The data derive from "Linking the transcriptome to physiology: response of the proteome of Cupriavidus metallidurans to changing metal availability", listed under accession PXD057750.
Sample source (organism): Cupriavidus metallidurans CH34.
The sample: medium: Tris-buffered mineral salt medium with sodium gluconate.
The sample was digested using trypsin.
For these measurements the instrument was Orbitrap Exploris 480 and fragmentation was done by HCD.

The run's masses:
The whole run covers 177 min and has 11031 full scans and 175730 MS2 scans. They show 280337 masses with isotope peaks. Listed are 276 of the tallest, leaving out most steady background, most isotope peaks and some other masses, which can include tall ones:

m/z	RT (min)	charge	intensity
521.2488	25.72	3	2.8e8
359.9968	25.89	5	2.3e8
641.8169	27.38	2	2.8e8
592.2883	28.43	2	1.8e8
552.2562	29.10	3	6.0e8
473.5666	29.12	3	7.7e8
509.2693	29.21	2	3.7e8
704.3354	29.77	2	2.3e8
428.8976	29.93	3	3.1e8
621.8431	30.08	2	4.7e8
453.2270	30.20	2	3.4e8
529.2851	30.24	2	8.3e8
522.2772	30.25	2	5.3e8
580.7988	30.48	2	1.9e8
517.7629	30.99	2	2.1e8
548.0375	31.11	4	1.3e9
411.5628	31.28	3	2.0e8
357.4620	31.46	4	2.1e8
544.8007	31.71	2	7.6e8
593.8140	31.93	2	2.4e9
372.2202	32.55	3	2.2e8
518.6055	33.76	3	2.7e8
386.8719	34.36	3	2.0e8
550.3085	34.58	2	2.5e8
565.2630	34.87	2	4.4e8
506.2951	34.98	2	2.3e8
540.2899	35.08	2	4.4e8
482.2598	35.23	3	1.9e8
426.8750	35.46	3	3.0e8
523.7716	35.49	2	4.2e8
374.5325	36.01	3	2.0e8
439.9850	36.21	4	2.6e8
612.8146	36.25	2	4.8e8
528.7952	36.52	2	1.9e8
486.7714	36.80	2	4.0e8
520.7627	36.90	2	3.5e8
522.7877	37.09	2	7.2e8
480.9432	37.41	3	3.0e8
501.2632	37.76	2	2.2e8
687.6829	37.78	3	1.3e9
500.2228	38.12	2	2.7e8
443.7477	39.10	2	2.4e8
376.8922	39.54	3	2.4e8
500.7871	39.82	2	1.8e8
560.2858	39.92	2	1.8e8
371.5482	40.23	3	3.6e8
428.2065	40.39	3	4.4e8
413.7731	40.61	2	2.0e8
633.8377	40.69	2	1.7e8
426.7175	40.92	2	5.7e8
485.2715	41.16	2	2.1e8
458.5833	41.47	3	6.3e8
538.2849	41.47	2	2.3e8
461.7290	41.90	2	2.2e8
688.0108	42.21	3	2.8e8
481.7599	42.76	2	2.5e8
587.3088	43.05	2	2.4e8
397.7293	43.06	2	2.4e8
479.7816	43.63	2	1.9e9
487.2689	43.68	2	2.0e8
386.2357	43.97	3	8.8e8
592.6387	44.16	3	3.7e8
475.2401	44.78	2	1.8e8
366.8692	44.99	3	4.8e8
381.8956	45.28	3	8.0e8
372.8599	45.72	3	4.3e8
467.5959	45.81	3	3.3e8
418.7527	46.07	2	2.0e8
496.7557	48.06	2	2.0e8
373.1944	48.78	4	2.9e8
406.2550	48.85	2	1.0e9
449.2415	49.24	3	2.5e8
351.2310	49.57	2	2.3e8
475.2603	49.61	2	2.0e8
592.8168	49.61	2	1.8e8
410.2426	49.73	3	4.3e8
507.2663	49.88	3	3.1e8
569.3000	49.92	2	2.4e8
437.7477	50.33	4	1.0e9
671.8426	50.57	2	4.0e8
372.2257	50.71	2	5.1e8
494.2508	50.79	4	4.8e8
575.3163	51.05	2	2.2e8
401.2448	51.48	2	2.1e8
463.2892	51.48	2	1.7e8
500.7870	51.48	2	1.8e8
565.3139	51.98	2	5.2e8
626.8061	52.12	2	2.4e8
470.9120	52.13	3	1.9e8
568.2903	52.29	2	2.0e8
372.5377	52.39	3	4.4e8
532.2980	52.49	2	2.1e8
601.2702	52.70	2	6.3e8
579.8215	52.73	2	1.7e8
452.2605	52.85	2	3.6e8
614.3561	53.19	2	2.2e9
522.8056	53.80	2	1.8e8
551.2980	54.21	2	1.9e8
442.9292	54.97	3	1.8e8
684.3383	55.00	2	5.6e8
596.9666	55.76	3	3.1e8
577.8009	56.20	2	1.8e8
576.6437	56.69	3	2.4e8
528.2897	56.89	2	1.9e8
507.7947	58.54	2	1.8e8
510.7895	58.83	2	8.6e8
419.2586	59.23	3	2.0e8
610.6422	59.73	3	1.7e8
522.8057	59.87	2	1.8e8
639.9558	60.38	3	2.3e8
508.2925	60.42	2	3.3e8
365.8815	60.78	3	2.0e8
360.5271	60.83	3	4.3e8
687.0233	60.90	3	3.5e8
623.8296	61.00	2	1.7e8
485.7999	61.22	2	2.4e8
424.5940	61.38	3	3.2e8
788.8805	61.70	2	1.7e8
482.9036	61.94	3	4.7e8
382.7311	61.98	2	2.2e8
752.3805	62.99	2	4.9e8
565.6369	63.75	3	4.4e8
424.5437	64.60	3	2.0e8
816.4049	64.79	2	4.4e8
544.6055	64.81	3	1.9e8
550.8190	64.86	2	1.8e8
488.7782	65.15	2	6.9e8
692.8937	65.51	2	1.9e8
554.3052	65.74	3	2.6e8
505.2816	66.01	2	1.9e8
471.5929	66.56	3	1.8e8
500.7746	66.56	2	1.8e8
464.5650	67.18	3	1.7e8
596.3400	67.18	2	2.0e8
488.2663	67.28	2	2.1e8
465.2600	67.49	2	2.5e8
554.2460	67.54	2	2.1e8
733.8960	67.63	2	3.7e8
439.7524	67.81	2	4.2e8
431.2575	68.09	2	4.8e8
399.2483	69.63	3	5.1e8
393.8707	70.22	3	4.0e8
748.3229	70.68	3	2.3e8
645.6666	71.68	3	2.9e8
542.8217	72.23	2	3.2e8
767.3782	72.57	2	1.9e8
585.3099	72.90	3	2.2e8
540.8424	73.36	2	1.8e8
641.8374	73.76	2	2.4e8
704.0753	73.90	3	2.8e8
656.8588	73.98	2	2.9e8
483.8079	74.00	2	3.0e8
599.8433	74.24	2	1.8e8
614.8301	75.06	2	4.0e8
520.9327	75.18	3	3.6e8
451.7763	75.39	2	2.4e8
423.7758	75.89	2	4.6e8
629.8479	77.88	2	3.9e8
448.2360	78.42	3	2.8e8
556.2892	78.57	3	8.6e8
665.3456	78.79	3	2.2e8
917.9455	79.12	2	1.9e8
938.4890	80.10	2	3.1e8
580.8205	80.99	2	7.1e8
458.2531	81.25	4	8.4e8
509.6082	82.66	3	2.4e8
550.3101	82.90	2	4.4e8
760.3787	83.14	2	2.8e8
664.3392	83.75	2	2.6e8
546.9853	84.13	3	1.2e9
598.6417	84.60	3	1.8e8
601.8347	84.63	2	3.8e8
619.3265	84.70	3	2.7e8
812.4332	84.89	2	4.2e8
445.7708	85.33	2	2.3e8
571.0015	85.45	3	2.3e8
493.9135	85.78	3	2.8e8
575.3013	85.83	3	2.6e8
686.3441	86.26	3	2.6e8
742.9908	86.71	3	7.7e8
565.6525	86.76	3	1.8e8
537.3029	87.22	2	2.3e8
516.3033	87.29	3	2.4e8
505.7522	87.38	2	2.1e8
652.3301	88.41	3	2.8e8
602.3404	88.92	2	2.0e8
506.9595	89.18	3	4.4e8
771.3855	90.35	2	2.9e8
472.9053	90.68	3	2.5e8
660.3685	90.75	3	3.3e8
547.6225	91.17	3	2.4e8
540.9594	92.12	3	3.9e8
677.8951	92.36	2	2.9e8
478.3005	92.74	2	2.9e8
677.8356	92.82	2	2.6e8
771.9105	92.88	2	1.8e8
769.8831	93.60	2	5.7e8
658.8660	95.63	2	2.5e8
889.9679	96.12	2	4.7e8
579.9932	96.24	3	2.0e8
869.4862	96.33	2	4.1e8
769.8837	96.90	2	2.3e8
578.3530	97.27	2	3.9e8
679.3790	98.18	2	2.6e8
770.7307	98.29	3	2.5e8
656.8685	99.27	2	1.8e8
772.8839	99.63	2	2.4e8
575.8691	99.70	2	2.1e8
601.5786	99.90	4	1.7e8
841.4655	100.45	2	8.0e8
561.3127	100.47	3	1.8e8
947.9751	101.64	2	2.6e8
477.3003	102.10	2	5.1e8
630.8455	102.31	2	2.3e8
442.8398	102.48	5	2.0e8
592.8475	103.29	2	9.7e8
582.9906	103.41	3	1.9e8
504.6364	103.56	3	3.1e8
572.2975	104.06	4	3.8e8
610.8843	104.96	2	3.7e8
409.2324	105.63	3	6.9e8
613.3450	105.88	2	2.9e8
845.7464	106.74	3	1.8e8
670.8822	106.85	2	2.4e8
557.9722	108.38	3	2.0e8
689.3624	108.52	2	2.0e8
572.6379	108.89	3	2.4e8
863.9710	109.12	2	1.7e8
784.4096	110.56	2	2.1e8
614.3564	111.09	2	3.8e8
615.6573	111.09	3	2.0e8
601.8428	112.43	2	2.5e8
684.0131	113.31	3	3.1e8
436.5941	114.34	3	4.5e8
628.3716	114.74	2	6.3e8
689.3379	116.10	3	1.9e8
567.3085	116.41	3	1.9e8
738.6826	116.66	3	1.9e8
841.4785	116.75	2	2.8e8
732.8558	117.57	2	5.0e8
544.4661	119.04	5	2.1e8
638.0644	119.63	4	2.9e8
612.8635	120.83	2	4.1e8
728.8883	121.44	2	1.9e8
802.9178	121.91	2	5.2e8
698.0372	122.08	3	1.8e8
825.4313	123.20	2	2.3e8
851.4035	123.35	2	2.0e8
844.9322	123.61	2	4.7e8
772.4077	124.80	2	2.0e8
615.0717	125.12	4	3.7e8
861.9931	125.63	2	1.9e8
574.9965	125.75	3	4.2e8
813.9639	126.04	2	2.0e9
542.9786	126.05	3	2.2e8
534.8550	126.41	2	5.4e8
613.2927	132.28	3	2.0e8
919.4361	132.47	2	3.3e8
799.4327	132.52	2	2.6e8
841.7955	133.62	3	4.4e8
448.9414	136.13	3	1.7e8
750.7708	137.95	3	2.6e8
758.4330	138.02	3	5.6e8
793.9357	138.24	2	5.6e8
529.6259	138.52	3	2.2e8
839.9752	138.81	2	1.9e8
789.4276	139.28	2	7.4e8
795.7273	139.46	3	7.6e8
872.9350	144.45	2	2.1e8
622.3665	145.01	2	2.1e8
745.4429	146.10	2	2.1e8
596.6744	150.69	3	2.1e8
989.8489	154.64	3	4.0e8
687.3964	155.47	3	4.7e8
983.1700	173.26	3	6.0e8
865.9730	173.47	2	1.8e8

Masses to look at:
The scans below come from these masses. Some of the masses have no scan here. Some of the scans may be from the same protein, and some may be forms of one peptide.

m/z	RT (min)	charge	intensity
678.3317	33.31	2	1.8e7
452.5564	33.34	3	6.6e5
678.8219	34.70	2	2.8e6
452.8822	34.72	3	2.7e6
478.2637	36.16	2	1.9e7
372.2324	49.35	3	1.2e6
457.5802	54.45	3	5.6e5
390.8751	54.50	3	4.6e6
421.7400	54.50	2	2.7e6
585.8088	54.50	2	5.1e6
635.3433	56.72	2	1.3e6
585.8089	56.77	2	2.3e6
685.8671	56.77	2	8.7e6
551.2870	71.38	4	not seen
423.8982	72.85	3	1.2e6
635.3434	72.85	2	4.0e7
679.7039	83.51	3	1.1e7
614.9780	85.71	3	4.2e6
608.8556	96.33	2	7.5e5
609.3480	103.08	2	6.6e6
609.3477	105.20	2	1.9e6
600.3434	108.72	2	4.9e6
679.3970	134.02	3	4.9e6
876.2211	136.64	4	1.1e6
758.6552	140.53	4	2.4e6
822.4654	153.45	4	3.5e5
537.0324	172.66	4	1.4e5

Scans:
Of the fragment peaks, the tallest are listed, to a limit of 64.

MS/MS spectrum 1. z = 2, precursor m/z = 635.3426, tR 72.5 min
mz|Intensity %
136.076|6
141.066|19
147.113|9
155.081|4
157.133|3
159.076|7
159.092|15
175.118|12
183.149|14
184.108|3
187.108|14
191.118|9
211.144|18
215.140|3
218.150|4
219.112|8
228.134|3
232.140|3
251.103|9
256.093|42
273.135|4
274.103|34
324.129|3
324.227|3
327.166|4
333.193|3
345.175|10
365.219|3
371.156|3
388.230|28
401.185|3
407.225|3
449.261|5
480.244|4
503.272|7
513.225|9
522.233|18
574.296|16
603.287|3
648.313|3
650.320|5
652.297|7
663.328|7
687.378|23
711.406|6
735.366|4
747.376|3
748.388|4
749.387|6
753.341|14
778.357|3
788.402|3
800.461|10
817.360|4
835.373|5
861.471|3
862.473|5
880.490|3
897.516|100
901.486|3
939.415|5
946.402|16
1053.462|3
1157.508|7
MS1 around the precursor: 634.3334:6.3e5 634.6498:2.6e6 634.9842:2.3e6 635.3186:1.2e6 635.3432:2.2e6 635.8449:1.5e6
Best candidate: GTDVPLIADGGVR
Confidence: 99%
Protein: Inosine-5'-monophosphate dehydrogenase (guaB, Q1LND2)
Marked peaks:
141.066	b2-H2O
159.076	b2
175.118	y1
183.149	internal PL-CO
211.144	internal PL
256.093	b3-H2O
274.103	b3
324.227	internal PLI
388.230	y4
449.261	y9^2
574.296	y6
687.378	y7
800.461	y8
880.490	y9-NH3
897.516	y9
Looks chimeric with: FANWTGDDFAK, charge 2, m/z 636.29; its peaks: y1 147.113, y2 218.150, b2 219.112, y3 365.219, y4 480.244, y6 652.297, y7 753.341, y8 939.415, y9 1053.462

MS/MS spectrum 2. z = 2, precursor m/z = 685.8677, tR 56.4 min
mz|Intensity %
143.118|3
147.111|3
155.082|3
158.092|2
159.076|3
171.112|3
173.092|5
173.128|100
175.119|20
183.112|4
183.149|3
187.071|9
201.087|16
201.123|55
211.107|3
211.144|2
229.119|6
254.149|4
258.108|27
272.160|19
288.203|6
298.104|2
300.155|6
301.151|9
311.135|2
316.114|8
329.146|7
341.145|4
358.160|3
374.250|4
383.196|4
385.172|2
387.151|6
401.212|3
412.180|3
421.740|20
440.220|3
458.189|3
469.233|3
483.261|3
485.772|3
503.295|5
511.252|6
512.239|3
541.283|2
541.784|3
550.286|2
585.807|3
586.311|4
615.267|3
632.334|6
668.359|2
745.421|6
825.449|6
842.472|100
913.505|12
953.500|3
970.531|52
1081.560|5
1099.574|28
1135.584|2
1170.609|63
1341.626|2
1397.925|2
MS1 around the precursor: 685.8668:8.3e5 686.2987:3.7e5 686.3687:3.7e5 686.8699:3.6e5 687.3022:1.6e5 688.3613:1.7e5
Best candidate: TVAEGAPLEEAKR
Confidence: 99%
Protein: Inosine-5'-monophosphate dehydrogenase (guaB, Q1LND2)
Marked peaks:
143.118	internal VA-CO
158.092	y1-NH3
159.076	internal EG-CO
171.112	internal VA
173.092	internal AE-CO
173.128	a2
175.119	y1
183.112	b2-H2O
183.149	internal PL-CO
187.071	internal EG
201.087	internal AE
201.123	b2
211.144	internal PL
254.149	b3-H2O
258.108	internal AEG
272.160	b3
300.155	internal VAE
329.146	internal AEGA
374.250	y3
383.196	b4-H2O
421.740	y7^2
485.772	y9^2
503.295	y4
511.252	b6-H2O
541.283	y10-H2O^2
550.286	y10^2
585.807	y11^2
632.334	y5
668.359	internal PLEEAK
745.421	y6
825.449	y7-NH3
842.472	y7
913.505	y8
953.500	y9-NH3
970.531	y9
1081.560	y10-H2O
1099.574	y10
1170.609	y11

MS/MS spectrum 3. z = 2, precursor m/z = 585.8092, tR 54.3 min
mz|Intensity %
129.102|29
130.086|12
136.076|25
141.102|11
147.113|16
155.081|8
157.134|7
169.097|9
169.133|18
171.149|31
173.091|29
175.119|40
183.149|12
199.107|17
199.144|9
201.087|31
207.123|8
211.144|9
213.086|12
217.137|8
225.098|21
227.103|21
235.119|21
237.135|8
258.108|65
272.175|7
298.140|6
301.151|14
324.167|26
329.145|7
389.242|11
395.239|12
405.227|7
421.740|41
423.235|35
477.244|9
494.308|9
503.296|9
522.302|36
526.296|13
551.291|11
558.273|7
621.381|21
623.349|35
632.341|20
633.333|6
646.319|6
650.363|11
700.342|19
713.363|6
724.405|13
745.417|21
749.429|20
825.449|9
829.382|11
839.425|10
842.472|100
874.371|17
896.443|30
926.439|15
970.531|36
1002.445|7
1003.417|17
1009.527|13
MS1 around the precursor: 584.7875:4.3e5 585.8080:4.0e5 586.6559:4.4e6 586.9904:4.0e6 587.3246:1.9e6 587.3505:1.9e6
Against scan 2, the neutral mass is about 200.12 Da lighter. Shared peaks include that scan's y1, y4, y5, y6, y7, y7^2 and y9.
Best candidate: AEGAPLEEAKR
Confidence: 99%
Protein: Inosine-5'-monophosphate dehydrogenase (guaB, Q1LND2)
Marked peaks:
173.091	a2
175.119	y1
201.087	b2
258.108	b3
301.151	a4
329.145	b4
421.740	y7^2
503.296	y4
632.341	y5
745.417	y6
825.449	y7-NH3
842.472	y7
970.531	y9

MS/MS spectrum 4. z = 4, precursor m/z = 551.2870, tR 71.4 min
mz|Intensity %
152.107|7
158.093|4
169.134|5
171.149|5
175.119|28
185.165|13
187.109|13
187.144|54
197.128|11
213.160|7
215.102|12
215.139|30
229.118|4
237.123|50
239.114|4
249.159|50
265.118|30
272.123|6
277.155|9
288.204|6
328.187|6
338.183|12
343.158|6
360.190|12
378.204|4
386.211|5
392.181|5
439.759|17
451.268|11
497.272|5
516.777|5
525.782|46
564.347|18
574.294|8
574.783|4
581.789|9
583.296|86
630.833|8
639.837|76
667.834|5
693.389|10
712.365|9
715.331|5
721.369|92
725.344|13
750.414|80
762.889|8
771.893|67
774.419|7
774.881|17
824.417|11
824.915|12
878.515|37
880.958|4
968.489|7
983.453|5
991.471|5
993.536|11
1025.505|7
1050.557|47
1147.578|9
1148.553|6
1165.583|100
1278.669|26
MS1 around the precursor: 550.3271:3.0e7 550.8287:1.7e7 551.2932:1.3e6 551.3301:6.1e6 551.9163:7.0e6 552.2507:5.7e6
Best candidate: AGVDVIVVDTAHGH[Carbamidomethyl]SQGVLDR
Confidence: 25%
Next best: AGVDVIVVDTAH[Carbamidomethyl]GHSQGVLDR (10%)
Same sequence; the site is what is uncertain.
Protein: Inosine-5'-monophosphate dehydrogenase (guaB, Q1LND2), if the peptide is right
Marked peaks under the best match:
158.093	y1-NH3
175.119	y1
343.158	b4
581.789	y10^2
667.834	y12^2
725.344	y13^2
774.419	y7
774.881	y14^2
824.417	y15^2
824.915	y15^2 isotope
880.958	y16^2
968.489	y8
1025.505	y9

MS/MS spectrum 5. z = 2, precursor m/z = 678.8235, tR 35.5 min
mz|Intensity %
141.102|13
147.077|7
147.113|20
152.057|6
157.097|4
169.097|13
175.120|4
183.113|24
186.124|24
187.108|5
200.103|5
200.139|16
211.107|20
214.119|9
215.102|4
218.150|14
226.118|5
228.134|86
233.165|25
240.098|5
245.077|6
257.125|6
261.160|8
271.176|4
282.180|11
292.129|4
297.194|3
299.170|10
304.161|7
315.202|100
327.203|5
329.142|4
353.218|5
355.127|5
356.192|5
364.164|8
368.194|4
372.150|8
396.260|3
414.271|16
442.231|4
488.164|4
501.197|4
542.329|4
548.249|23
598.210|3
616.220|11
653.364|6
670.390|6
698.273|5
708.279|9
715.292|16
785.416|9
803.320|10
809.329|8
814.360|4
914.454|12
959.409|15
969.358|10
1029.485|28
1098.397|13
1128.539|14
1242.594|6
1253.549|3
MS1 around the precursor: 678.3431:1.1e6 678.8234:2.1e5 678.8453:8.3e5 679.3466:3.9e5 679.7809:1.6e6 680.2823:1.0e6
Best candidate: VGAAVGVGPDN[Deamidated]DER
Confidence: 85%
Protein: Inosine-5'-monophosphate dehydrogenase (guaB, Q1LND2)
Marked peaks:
157.097	b2
175.120	y1
200.103	internal GAA
200.139	a3
214.119	internal GVG
228.134	b3
271.176	a4
299.170	b4
304.161	y2
327.203	internal AVGV
803.320	y7
959.409	y9

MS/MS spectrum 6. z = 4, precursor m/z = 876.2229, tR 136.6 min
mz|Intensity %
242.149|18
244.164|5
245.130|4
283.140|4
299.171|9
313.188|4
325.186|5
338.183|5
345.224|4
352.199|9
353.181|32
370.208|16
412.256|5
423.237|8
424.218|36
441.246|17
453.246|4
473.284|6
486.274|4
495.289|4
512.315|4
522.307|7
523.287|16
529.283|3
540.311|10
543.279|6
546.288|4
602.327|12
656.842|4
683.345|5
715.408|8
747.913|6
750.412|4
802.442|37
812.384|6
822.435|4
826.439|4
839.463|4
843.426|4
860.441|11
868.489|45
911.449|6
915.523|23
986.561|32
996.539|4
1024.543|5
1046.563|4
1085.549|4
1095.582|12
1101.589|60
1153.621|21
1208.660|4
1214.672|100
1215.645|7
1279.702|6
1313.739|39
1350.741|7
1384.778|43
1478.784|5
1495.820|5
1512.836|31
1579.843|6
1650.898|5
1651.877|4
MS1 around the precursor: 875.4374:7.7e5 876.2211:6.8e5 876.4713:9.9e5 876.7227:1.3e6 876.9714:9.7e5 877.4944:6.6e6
Best candidate: [Carbamidomethyl]-WVKQNFPQVQVVGGNIATGAAALALVEHGADGVK
Confidence: 20%
Next best: WVK[Carbamidomethyl]QNFPQVQVVGGNIATGAAALALVEHGADGVK (15%)
Same sequence; the site is what is uncertain.
Protein: Inosine-5'-monophosphate dehydrogenase (guaB, Q1LND2), if the peptide is right
Marked peaks under the best match:
543.279	b8^2
546.288	y6
656.842	b10^2
683.345	y7
812.384	y8
843.426	b6-NH3
860.441	b6
911.449	y9
996.539	y22^2
1024.543	y10
1085.549	b8
1095.582	y11
1208.660	y12
1279.702	y13
1350.741	y14
1478.784	y16
1579.843	y17
1650.898	y18

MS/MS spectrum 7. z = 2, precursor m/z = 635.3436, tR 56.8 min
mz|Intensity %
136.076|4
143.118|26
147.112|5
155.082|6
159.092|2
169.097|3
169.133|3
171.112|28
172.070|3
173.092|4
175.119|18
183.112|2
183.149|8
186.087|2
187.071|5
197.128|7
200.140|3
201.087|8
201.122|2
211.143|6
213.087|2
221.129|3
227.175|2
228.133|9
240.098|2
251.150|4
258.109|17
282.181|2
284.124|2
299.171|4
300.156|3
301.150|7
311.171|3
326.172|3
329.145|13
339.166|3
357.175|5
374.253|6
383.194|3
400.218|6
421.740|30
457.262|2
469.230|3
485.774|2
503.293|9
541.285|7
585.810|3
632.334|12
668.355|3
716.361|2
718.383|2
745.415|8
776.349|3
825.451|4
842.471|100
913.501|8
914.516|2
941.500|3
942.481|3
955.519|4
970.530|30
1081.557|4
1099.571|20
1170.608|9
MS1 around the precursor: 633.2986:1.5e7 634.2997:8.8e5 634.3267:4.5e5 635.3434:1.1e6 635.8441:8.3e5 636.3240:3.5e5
Relative to scan 3, this peptide measures about 99.07 Da heavier. Shared peaks include scan 3's y1, y4, y5, y6, y7, y7^2 and y9. Moved by the same mass: that scan's b2 to 300.156 (b3 here), b3 to 357.175 (b4 here).
Best candidate: VAEGAPLEEAKR
Confidence: 99%
Protein: Inosine-5'-monophosphate dehydrogenase (guaB, Q1LND2)
Marked peaks:
143.118	a2
169.097	internal AP
171.112	b2
173.092	internal AE-CO
175.119	y1
183.149	internal PL-CO
187.071	internal EG
200.140	internal AK
201.087	internal AE
211.143	internal PL
240.098	internal AEG-H2O
258.109	internal AEG
282.181	internal APL
300.156	b3
329.145	internal AEGA
339.166	b4-H2O
357.175	b4
374.253	y3
421.740	y7^2
457.262	y8^2
469.230	internal PLEE
485.774	y9^2
503.293	y4
541.285	y10-H2O^2
585.810	y11^2
632.334	y5
745.415	y6
825.451	y7-NH3
842.471	y7
913.501	y8
970.530	y9
1081.557	y10-H2O
1099.571	y10
1170.608	y11

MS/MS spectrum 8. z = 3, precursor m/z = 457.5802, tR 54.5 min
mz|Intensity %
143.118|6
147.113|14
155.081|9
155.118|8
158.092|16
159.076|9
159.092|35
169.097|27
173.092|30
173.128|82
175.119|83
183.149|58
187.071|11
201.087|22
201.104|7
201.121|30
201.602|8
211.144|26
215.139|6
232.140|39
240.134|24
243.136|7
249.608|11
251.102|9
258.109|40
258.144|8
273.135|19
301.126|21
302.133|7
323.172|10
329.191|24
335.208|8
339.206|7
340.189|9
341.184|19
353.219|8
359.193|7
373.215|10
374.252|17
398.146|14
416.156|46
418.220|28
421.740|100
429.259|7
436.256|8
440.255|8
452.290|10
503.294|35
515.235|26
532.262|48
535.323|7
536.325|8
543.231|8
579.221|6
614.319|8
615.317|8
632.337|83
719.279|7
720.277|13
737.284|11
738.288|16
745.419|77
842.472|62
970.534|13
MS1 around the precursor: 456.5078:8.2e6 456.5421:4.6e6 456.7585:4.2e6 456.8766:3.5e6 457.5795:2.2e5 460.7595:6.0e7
The same neutral mass as scan 2, at another charge, but 2 min earlier. Recurring here: that scan's y1, y3, y4, y5, y6, y7, y7^2 and y9.
Best candidate: TVAEGAPLEEAKR
Confidence: 99%
Protein: Inosine-5'-monophosphate dehydrogenase (guaB, Q1LND2)
Marked peaks:
158.092	y1-NH3
159.076	internal EG-CO
169.097	internal AP
173.092	internal AE-CO
173.128	a2
175.119	y1
183.149	internal PL-CO
187.071	internal EG
201.087	internal AE
201.121	b2
211.144	internal PL
215.139	internal LE-CO
243.136	internal LE
258.109	internal AEG
340.189	internal PLE
373.215	y6^2
374.252	y3
421.740	y7^2
503.294	y4
614.319	y5-H2O
615.317	y5-NH3
632.337	y5
745.419	y6
842.472	y7
970.534	y9

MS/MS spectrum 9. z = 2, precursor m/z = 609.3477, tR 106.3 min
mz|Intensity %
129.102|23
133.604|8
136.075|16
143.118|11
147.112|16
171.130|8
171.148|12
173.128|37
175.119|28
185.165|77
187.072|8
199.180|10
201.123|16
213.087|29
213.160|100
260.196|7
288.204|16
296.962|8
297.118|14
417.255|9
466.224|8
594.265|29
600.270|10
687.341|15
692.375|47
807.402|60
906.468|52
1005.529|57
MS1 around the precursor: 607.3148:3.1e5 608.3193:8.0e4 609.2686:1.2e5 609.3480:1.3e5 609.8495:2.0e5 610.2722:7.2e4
Best candidate: VLVVN[Deamidated]GAFELR
Confidence: 99%
Protein: Inosine-5'-monophosphate dehydrogenase (guaB, Q1LND2)
Marked peaks:
175.119	y1
185.165	a2
213.160	b2
288.204	y2
692.375	y6
807.402	y7
906.468	y8
1005.529	y9

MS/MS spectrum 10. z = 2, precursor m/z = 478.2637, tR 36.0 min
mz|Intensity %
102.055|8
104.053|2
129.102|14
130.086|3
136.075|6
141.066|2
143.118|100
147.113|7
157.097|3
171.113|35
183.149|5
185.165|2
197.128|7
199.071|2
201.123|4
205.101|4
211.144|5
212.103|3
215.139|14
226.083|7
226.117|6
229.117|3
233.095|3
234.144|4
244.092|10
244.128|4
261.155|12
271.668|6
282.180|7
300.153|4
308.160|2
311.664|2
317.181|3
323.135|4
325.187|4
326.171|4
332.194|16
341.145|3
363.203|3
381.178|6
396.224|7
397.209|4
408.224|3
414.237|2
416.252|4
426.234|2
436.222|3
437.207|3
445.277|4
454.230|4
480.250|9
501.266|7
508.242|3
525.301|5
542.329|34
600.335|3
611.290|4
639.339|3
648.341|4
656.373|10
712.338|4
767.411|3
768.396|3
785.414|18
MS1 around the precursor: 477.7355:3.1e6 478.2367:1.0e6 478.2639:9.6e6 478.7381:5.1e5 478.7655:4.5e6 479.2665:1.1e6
Best candidate: AVENPLANK
Confidence: 99%
Protein: Inosine-5'-monophosphate dehydrogenase (guaB, Q1LND2)
Marked peaks:
102.055	imm. E
129.102	y1-H2O
130.086	y1-NH3
143.118	a2
147.113	y1
171.113	b2
183.149	internal PL-CO
201.123	internal VE-CO
211.144	internal PL
212.103	internal NP
226.083	internal EN-H2O
229.117	internal VE
244.092	internal EN
244.128	y2-NH3
261.155	y2
271.668	y5^2
282.180	internal PLA
300.153	b3
323.135	internal ENP-H2O
325.187	internal NPL
332.194	y3
341.145	internal ENP
396.224	internal NPLA
445.277	y4
454.230	internal ENPL
525.301	y5-NH3
542.329	y5
656.373	y6
767.411	y7-H2O
785.414	y7
Looks chimeric with: ELTMVM[Oxidation]SK, charge 2, m/z 477.74; its peaks: y2 234.144, y3 381.178, y4 480.250, y5 611.290, y6 712.338

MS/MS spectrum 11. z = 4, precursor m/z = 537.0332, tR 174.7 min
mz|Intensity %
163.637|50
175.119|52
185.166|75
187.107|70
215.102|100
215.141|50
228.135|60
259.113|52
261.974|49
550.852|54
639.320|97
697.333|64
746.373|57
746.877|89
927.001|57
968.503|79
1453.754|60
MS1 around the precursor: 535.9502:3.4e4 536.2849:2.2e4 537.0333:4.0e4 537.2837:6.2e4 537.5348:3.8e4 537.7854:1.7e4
Best candidate: AGVDVIVVDTAHGHSQGVLDR
Confidence: 90%
Protein: Inosine-5'-monophosphate dehydrogenase (guaB, Q1LND2)
Marked peaks:
175.119	y1
228.135	b3
639.320	y12^2
746.373	y14^2
746.877	y14^2 isotope
968.503	y9

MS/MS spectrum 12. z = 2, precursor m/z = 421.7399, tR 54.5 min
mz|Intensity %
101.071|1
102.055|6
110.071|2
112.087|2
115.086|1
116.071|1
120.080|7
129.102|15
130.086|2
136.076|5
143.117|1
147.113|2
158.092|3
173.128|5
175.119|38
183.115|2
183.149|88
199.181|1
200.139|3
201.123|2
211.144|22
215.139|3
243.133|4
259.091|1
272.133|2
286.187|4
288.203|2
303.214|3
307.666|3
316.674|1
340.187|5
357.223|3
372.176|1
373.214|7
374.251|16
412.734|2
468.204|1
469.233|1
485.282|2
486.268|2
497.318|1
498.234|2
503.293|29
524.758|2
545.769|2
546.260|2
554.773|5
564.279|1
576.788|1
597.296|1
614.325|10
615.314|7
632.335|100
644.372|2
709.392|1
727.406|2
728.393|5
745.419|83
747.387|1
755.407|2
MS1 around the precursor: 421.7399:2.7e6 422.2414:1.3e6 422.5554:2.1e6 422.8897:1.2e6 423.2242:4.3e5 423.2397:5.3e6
Relative to scan 3, the neutral mass is about 328.14 Da lighter. The two peak together, so the shorter may have broken off the longer in the ion source. Shared peaks include that scan's y1, y4, y5 and y6.
Best candidate: PLEEAKR
Confidence: 99%
Protein: Inosine-5'-monophosphate dehydrogenase (guaB, Q1LND2)
Marked peaks:
102.055	imm. E
112.087	imm. R-NH3
158.092	y1-NH3
175.119	y1
183.149	a2
200.139	internal AK
211.144	b2
215.139	internal LE-CO
243.133	internal LE
259.091	internal EE
286.187	y2-NH3
303.214	y2
307.666	y5-H2O^2
316.674	y5^2
340.187	b3
357.223	y3-NH3
372.176	internal LEE
373.214	y6^2
374.251	y3
412.734	precursor-H2O^2
469.233	b4
485.282	y4-H2O
486.268	y4-NH3
503.293	y4
614.325	y5-H2O
615.314	y5-NH3
632.335	y5
727.406	y6-H2O
728.393	y6-NH3
745.419	y6

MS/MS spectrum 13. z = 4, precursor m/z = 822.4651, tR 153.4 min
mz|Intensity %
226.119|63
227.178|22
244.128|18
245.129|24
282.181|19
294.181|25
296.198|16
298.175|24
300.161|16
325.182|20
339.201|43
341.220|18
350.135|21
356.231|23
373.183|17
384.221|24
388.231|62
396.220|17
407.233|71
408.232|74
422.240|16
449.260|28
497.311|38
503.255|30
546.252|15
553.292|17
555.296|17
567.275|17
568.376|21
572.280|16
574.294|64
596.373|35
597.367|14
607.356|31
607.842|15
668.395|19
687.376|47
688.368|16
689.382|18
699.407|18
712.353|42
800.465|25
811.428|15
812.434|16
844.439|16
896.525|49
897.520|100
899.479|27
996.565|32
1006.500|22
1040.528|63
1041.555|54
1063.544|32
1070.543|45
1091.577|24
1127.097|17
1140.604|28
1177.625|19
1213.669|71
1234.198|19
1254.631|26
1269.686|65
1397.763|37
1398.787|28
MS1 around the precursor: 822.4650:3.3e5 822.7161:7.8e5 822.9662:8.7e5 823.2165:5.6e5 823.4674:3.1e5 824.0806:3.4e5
Compared with scan 1, the neutral mass is about 2017.16 Da heavier. Shared peaks include scan 1's y4, y6, y7, y8, y9 and y9^2.
Best candidate: IVAGVGVPQITAVSNVAEALKGTDVPLIADGGVR
Confidence: 90%
Protein: Inosine-5'-monophosphate dehydrogenase (guaB, Q1LND2)
Marked peaks:
339.201	internal PQI
341.220	b4
388.231	y4
449.260	y9^2
497.311	b6
503.255	y5
568.376	a7
574.294	y6
596.373	b7
687.376	y7
800.465	y8
897.520	y9
996.565	y10
1041.555	y21^2
1269.686	y13
1397.763	y14

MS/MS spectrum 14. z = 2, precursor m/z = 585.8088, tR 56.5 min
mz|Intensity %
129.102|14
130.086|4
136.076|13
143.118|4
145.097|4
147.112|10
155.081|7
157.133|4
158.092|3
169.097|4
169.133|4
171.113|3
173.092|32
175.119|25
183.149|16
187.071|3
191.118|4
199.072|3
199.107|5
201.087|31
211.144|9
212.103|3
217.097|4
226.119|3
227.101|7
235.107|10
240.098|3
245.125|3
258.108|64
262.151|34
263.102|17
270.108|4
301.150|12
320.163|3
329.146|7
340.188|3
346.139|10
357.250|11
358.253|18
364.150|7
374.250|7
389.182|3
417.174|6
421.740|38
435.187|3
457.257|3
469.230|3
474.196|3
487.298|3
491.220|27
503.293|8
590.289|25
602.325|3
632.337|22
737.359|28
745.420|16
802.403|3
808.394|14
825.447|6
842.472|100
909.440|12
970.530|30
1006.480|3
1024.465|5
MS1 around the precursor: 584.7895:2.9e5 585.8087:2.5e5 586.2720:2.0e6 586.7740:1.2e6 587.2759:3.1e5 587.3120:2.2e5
The same precursor as scan 3, but 2 min later. Recurring here: that scan's b4, y1, y4, y5, y6, y7, y7^2 and y9.
Best candidate: AEGAPLEEAKR
Confidence: 99%
Protein: Inosine-5'-monophosphate dehydrogenase (guaB, Q1LND2)
Marked peaks:
158.092	y1-NH3
169.097	internal AP
173.092	a2
175.119	y1
183.149	internal PL-CO
187.071	internal EG
201.087	b2
211.144	internal PL
226.119	internal GAP
240.098	b3-H2O
258.108	b3
301.150	a4
329.146	b4
340.188	internal PLE
374.250	y3
421.740	y7^2
457.257	y8^2
469.230	internal PLEE
503.293	y4
632.337	y5
745.420	y6
825.447	y7-NH3
842.472	y7
970.530	y9

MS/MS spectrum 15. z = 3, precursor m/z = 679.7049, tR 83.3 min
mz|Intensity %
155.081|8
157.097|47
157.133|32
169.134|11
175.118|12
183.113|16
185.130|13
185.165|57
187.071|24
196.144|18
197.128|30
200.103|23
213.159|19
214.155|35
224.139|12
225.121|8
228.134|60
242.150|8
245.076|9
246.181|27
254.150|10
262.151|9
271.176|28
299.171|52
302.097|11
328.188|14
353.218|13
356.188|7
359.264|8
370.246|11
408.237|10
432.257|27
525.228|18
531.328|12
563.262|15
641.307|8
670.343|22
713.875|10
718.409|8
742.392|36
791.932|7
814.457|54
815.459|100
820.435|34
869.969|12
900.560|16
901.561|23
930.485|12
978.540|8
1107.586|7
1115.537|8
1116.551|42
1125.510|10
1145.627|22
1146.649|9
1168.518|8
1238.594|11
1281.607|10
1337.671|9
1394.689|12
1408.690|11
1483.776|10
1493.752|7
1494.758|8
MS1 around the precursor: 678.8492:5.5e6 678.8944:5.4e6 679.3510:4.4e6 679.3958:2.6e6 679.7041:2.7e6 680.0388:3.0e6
Relative to scan 5, this peptide measures about 680.46 Da heavier. The peaks in common include that scan's b2, b3 and b4. Shifted by that mass: scan 5's y7 to 1483.776 (y13 here).
Best candidate: VGAAVGVGPDNDERVELLVK
Confidence: 99%
Protein: Inosine-5'-monophosphate dehydrogenase (guaB, Q1LND2)
Marked peaks:
157.097	b2
200.103	internal GAA
228.134	b3
242.150	internal AAV
246.181	y2
254.150	internal VGP
271.176	a4
299.171	b4
359.264	y3
713.875	y12^2
742.392	y13^2
791.932	y14^2
820.435	y15^2
869.969	y16^2
1483.776	y13

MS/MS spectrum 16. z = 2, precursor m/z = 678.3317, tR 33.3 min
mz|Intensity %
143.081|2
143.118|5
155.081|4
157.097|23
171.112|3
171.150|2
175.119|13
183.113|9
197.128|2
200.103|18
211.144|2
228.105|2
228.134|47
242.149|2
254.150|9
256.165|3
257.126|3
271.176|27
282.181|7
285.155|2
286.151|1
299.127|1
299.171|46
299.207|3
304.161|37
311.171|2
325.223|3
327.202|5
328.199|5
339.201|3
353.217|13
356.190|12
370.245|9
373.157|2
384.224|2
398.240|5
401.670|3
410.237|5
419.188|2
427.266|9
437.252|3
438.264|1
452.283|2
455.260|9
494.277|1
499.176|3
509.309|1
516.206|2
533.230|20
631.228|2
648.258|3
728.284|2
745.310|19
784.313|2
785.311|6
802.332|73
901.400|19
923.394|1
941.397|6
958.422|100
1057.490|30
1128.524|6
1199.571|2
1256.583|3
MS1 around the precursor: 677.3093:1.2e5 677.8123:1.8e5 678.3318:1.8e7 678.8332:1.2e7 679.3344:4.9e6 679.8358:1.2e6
Compared with scan 5, the neutral mass is about 0.98 Da lighter. Recurring here: that scan's b2, b3, b4, y1 and y2. Moved by the same mass: that scan's y7 to 802.332, y9 to 958.422.
Best candidate: VGAAVGVGPDNDER
Confidence: 99%
Protein: Inosine-5'-monophosphate dehydrogenase (guaB, Q1LND2)
Marked peaks:
143.081	internal AA
143.118	internal AV-CO
155.081	internal GP
157.097	b2
171.112	internal AV
175.119	y1
200.103	internal GAA
228.134	b3
242.149	internal AAV
254.150	internal VGP
256.165	internal VGV
271.176	a4
286.151	y2-H2O
299.171	b4
304.161	y2
311.171	internal GVGP
327.202	internal AVGV
370.245	a5
398.240	b5
401.670	y7^2
419.188	y3
427.266	a6
437.252	b6-H2O
455.260	b6
516.206	y4-NH3
533.230	y4
631.228	y5-NH3
648.258	y5
728.284	y6-NH3
745.310	y6
785.311	y7-NH3
802.332	y7
901.400	y8
941.397	y9-NH3
958.422	y9
1057.490	y10
1128.524	y11
1199.571	y12
1256.583	y13

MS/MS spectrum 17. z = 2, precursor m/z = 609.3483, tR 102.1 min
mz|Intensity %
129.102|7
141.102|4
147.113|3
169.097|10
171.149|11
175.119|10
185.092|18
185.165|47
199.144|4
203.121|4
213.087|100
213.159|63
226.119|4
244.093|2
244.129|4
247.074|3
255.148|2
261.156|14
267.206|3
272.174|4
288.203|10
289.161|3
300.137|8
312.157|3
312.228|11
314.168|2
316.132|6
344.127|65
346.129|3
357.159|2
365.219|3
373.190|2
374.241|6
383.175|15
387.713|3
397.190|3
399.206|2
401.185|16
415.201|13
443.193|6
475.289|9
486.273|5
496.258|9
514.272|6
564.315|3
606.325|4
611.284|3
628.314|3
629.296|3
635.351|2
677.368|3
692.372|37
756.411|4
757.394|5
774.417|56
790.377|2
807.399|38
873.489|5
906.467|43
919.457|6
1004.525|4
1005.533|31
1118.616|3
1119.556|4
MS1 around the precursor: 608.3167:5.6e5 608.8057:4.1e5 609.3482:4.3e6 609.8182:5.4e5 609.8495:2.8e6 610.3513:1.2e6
Same precursor as scan 9, but 4 min earlier. The peaks in common include scan 9's b2, y1, y2, y6, y7, y8 and y9.
Best candidate: VLVVN[Deamidated]GAFELR
Confidence: 99%
Protein: Inosine-5'-monophosphate dehydrogenase (guaB, Q1LND2)
Marked peaks:
175.119	y1
185.165	a2
213.159	b2
244.093	internal N[Deamidated]GA
288.203	y2
312.228	b3
564.315	y4
635.351	y5
692.372	y6
790.377	y7-NH3
807.399	y7
906.467	y8
1005.533	y9
1118.616	y10

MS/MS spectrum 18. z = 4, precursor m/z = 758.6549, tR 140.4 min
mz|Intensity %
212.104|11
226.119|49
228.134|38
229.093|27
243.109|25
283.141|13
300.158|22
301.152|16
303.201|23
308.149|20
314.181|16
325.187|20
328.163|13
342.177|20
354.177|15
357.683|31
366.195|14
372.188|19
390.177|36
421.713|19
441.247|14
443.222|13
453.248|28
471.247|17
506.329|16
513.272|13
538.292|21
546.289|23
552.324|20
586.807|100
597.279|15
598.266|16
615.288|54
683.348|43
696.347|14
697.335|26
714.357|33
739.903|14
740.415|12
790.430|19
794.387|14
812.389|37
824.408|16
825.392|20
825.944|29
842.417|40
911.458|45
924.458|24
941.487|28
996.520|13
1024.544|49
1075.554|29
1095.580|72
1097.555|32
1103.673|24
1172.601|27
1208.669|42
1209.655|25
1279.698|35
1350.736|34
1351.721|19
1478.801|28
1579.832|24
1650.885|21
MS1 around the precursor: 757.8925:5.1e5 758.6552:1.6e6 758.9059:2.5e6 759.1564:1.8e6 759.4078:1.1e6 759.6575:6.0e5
Best candidate: QNFPQVQVVGGNIATGAAALALVEHGADGVK
Confidence: 99%
Protein: Inosine-5'-monophosphate dehydrogenase (guaB, Q1LND2)
Marked peaks:
226.119	internal PQ
228.134	internal QV
229.093	internal GGN
243.109	b2
301.152	internal ATGA
303.201	y3
325.187	internal PQV
328.163	internal VGGN
342.177	y7^2
390.177	b3
453.248	internal PQVQ
546.289	y6
597.279	b5-H2O
598.266	b5-NH3
615.288	b5
683.348	y7
696.347	b6-H2O
697.335	b6-NH3
714.357	b6
739.903	y16^2
790.430	y17^2
794.387	y8-H2O
812.389	y8
824.408	b7-H2O
825.392	b7-NH3
825.944	y18^2
842.417	b7
911.458	y9
924.458	b8-NH3
941.487	b8
996.520	y22^2
1024.544	y10
1095.580	y11
1208.669	y12
1279.698	y13
1350.736	y14
1478.801	y16
1579.832	y17
1650.885	y18

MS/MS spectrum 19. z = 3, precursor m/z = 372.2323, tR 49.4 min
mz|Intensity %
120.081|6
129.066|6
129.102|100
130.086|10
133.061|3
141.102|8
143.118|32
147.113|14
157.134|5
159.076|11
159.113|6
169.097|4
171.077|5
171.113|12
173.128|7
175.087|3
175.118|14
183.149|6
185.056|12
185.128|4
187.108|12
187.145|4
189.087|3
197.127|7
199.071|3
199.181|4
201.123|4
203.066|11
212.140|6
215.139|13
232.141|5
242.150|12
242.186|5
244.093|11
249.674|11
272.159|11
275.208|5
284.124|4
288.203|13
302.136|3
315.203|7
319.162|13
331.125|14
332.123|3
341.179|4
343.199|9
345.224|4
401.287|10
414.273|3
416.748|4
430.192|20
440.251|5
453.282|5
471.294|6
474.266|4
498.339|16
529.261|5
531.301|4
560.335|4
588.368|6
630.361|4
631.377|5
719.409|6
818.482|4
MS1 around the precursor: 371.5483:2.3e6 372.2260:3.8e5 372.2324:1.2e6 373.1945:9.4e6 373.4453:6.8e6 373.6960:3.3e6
Best candidate: GLITVKDIQK
Confidence: 40%
Protein: Inosine-5'-monophosphate dehydrogenase (guaB, Q1LND2), if the peptide is right
Marked peaks:
129.102	y1-H2O
130.086	y1-NH3
143.118	a2
147.113	y1
171.113	b2
631.377	y5
Looks chimeric with: KSVVSDPLLR, charge 3, m/z 371.89; its peaks: y1 175.118, y2 288.203, b3 315.203, y3 401.287, b4 414.273, y4 498.339

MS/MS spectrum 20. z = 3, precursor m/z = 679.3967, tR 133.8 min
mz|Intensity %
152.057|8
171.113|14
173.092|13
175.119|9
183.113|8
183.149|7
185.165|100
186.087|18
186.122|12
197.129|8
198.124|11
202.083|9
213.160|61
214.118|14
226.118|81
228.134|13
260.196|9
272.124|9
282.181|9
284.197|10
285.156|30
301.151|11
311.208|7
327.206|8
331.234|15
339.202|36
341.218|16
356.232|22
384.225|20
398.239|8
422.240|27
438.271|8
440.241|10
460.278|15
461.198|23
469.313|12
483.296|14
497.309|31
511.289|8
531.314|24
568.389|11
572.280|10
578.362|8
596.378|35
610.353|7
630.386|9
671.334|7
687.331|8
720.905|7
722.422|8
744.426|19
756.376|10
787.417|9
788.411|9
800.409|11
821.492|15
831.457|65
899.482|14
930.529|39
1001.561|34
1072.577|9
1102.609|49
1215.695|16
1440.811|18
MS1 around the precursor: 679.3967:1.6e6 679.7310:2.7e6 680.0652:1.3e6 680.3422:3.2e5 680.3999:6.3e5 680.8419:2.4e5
Relative to scan 13, the neutral mass is about 1250.66 Da lighter. Recurring here: scan 13's b4, b6 and b7.
Best candidate: IVAGVGVPQITAVSNVAEALK
Confidence: 99%
Protein: Inosine-5'-monophosphate dehydrogenase (guaB, Q1LND2)
Marked peaks:
171.113	internal VA
173.092	internal TA
185.165	a2
186.122	internal NV-CO
197.129	internal VP
198.124	internal PQ-CO
202.083	internal SN
213.160	b2
214.118	internal NV
226.118	internal PQ
228.134	internal VAG
260.196	y2
272.124	internal AEA
284.197	b3
285.156	internal NVA
301.151	internal VSN
331.234	y3
339.202	internal PQI
341.218	b4
438.271	internal VPQI
460.278	y4
469.313	a6
497.309	b6
511.289	internal PQITA
531.314	y5
578.362	b7-H2O
596.378	b7
610.353	internal PQITAV
630.386	y6
720.905	y14^2
744.426	y7
821.492	b9
831.457	y8
930.529	y9
1001.561	y10
1102.609	y11
1215.695	y12
1440.811	y14

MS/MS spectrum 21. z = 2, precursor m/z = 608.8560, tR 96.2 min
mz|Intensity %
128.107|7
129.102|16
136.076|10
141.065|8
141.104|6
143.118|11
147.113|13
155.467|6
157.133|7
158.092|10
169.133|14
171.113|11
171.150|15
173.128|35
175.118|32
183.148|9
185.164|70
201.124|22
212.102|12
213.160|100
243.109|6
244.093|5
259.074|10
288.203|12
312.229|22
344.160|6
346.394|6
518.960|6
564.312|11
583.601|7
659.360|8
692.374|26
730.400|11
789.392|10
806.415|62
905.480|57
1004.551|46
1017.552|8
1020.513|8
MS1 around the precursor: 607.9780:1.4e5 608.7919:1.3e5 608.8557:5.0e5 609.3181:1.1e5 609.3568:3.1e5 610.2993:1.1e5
Against scan 9, this peptide measures about 0.98 Da lighter. The peaks in common include scan 9's b2, y1, y2 and y6. Moved by the same mass: scan 9's y7 to 806.415, y8 to 905.480, y9 to 1004.551.
Best candidate: VLVVNGAFELR
Confidence: 99%
Protein: Inosine-5'-monophosphate dehydrogenase (guaB, Q1LND2)
Marked peaks:
158.092	y1-NH3
175.118	y1
185.164	a2
213.160	b2
243.109	internal NGA
288.203	y2
312.229	b3
564.312	y4
692.374	y6
789.392	y7-NH3
806.415	y7
905.480	y8
1004.551	y9

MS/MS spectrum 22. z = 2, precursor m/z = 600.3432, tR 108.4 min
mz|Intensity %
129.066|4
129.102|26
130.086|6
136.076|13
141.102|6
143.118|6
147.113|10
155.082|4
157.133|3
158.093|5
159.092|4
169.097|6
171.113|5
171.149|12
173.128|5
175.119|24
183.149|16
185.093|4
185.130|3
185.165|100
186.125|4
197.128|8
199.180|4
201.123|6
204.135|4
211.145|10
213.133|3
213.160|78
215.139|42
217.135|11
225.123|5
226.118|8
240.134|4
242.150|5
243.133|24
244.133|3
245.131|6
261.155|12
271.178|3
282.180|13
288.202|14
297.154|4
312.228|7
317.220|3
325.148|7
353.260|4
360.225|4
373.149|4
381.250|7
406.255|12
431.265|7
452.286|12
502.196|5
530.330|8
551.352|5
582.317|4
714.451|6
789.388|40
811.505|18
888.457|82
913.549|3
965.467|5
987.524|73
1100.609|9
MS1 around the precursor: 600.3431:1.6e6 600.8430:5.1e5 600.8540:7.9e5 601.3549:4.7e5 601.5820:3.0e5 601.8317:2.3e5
Compared with scan 21, the neutral mass is about 17.03 Da lighter. Recurring here: that scan's b2, b3, y1 and y2. Moved by the same mass: that scan's y7 to 789.388, y8 to 888.457, y9 to 987.524.
Best candidate: VLVVN[Ammonia-loss]GAFELR
Confidence: 70%
Protein: Inosine-5'-monophosphate dehydrogenase (guaB, Q1LND2), if the peptide is right
Marked peaks:
129.066	internal GA
158.093	y1-NH3
175.119	y1
185.165	a2
213.160	b2
215.139	internal EL-CO
225.123	internal EL-H2O
243.133	internal EL
271.178	y2-NH3
288.202	y2
312.228	b3
325.148	internal VN[Ammonia-loss]GA
373.149	internal N[Ammonia-loss]GAF
789.388	y7
888.457	y8
987.524	y9
1100.609	y10

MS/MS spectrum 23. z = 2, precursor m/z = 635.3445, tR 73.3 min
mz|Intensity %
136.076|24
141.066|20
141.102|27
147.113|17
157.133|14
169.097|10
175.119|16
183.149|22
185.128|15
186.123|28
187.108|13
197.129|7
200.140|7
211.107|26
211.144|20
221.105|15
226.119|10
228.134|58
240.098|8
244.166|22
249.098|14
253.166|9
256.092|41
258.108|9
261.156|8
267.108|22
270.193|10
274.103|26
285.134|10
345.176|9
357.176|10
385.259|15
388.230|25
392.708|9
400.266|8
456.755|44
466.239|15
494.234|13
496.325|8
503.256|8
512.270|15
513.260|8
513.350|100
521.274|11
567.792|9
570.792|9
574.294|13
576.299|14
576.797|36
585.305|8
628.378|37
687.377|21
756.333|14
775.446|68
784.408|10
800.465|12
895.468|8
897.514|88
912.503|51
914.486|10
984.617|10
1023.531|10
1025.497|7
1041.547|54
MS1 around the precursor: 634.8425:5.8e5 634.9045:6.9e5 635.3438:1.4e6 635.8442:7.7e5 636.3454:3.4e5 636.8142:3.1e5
The same precursor as scan 1. Shared peaks include that scan's b3, y1, y4, y6, y7, y8 and y9.
Best candidate: GTDVPLIADGGVR
Confidence: 99%
Protein: Inosine-5'-monophosphate dehydrogenase (guaB, Q1LND2)
Marked peaks:
141.066	b2-H2O
175.119	y1
256.092	b3-H2O
274.103	b3
357.176	internal IADG
388.230	y4
503.256	y5
574.294	y6
687.377	y7
800.465	y8
897.514	y9

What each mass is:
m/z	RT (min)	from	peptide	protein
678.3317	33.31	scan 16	VGAAVGVGPDNDER	guaB
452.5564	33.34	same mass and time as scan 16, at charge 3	VGAAVGVGPDNDER	guaB
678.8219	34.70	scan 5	VGAAVGVGPDN[Deamidated]DER	guaB
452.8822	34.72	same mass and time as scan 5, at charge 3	VGAAVGVGPDN[Deamidated]DER	guaB
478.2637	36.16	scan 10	AVENPLANK	guaB
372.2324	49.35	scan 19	GLITVKDIQK (only a guess)	guaB, if the peptide is right
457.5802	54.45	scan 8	TVAEGAPLEEAKR	guaB
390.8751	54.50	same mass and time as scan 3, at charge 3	AEGAPLEEAKR	guaB
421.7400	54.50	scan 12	PLEEAKR	guaB
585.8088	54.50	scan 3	AEGAPLEEAKR	guaB
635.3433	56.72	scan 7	VAEGAPLEEAKR	guaB
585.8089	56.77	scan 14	AEGAPLEEAKR	guaB
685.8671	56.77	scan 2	TVAEGAPLEEAKR	guaB
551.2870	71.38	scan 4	AGVDVIVVDTAHGH[Carbamidomethyl]SQGVLDR (only a guess)	guaB, if the peptide is right
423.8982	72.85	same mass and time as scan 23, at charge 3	GTDVPLIADGGVR	guaB
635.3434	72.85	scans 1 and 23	GTDVPLIADGGVR	guaB
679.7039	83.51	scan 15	VGAAVGVGPDNDERVELLVK	guaB
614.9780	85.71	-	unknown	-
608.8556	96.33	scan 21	VLVVNGAFELR	guaB
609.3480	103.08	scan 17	VLVVN[Deamidated]GAFELR	guaB
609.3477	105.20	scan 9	VLVVN[Deamidated]GAFELR	guaB
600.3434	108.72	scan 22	VLVVN[Ammonia-loss]GAFELR (uncertain)	guaB, if the peptide is right
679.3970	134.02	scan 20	IVAGVGVPQITAVSNVAEALK	guaB
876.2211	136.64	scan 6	[Carbamidomethyl]-WVKQNFPQVQVVGGNIATGAAALALVEHGADGVK (only a guess)	guaB, if the peptide is right
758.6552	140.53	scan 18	QNFPQVQVVGGNIATGAAALALVEHGADGVK	guaB
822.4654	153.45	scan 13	IVAGVGVPQITAVSNVAEALKGTDVPLIADGGVR	guaB
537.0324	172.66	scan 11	AGVDVIVVDTAHGHSQGVLDR	guaB

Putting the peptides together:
- Scans 1, 2, 3, 5, 7, 8, 9, 10, 11, 12, 13, 14, 15, 16, 17, 18, 20, 21 and 23: 13 peptides of Inosine-5'-monophosphate dehydrogenase (guaB, Q1LND2). These scans cover residues 159-171, 181-191, 202-210, 218-258, 264-294 and 307-340 of its 487 residues. Scans 4, 6, 19 and 22 may belong here too.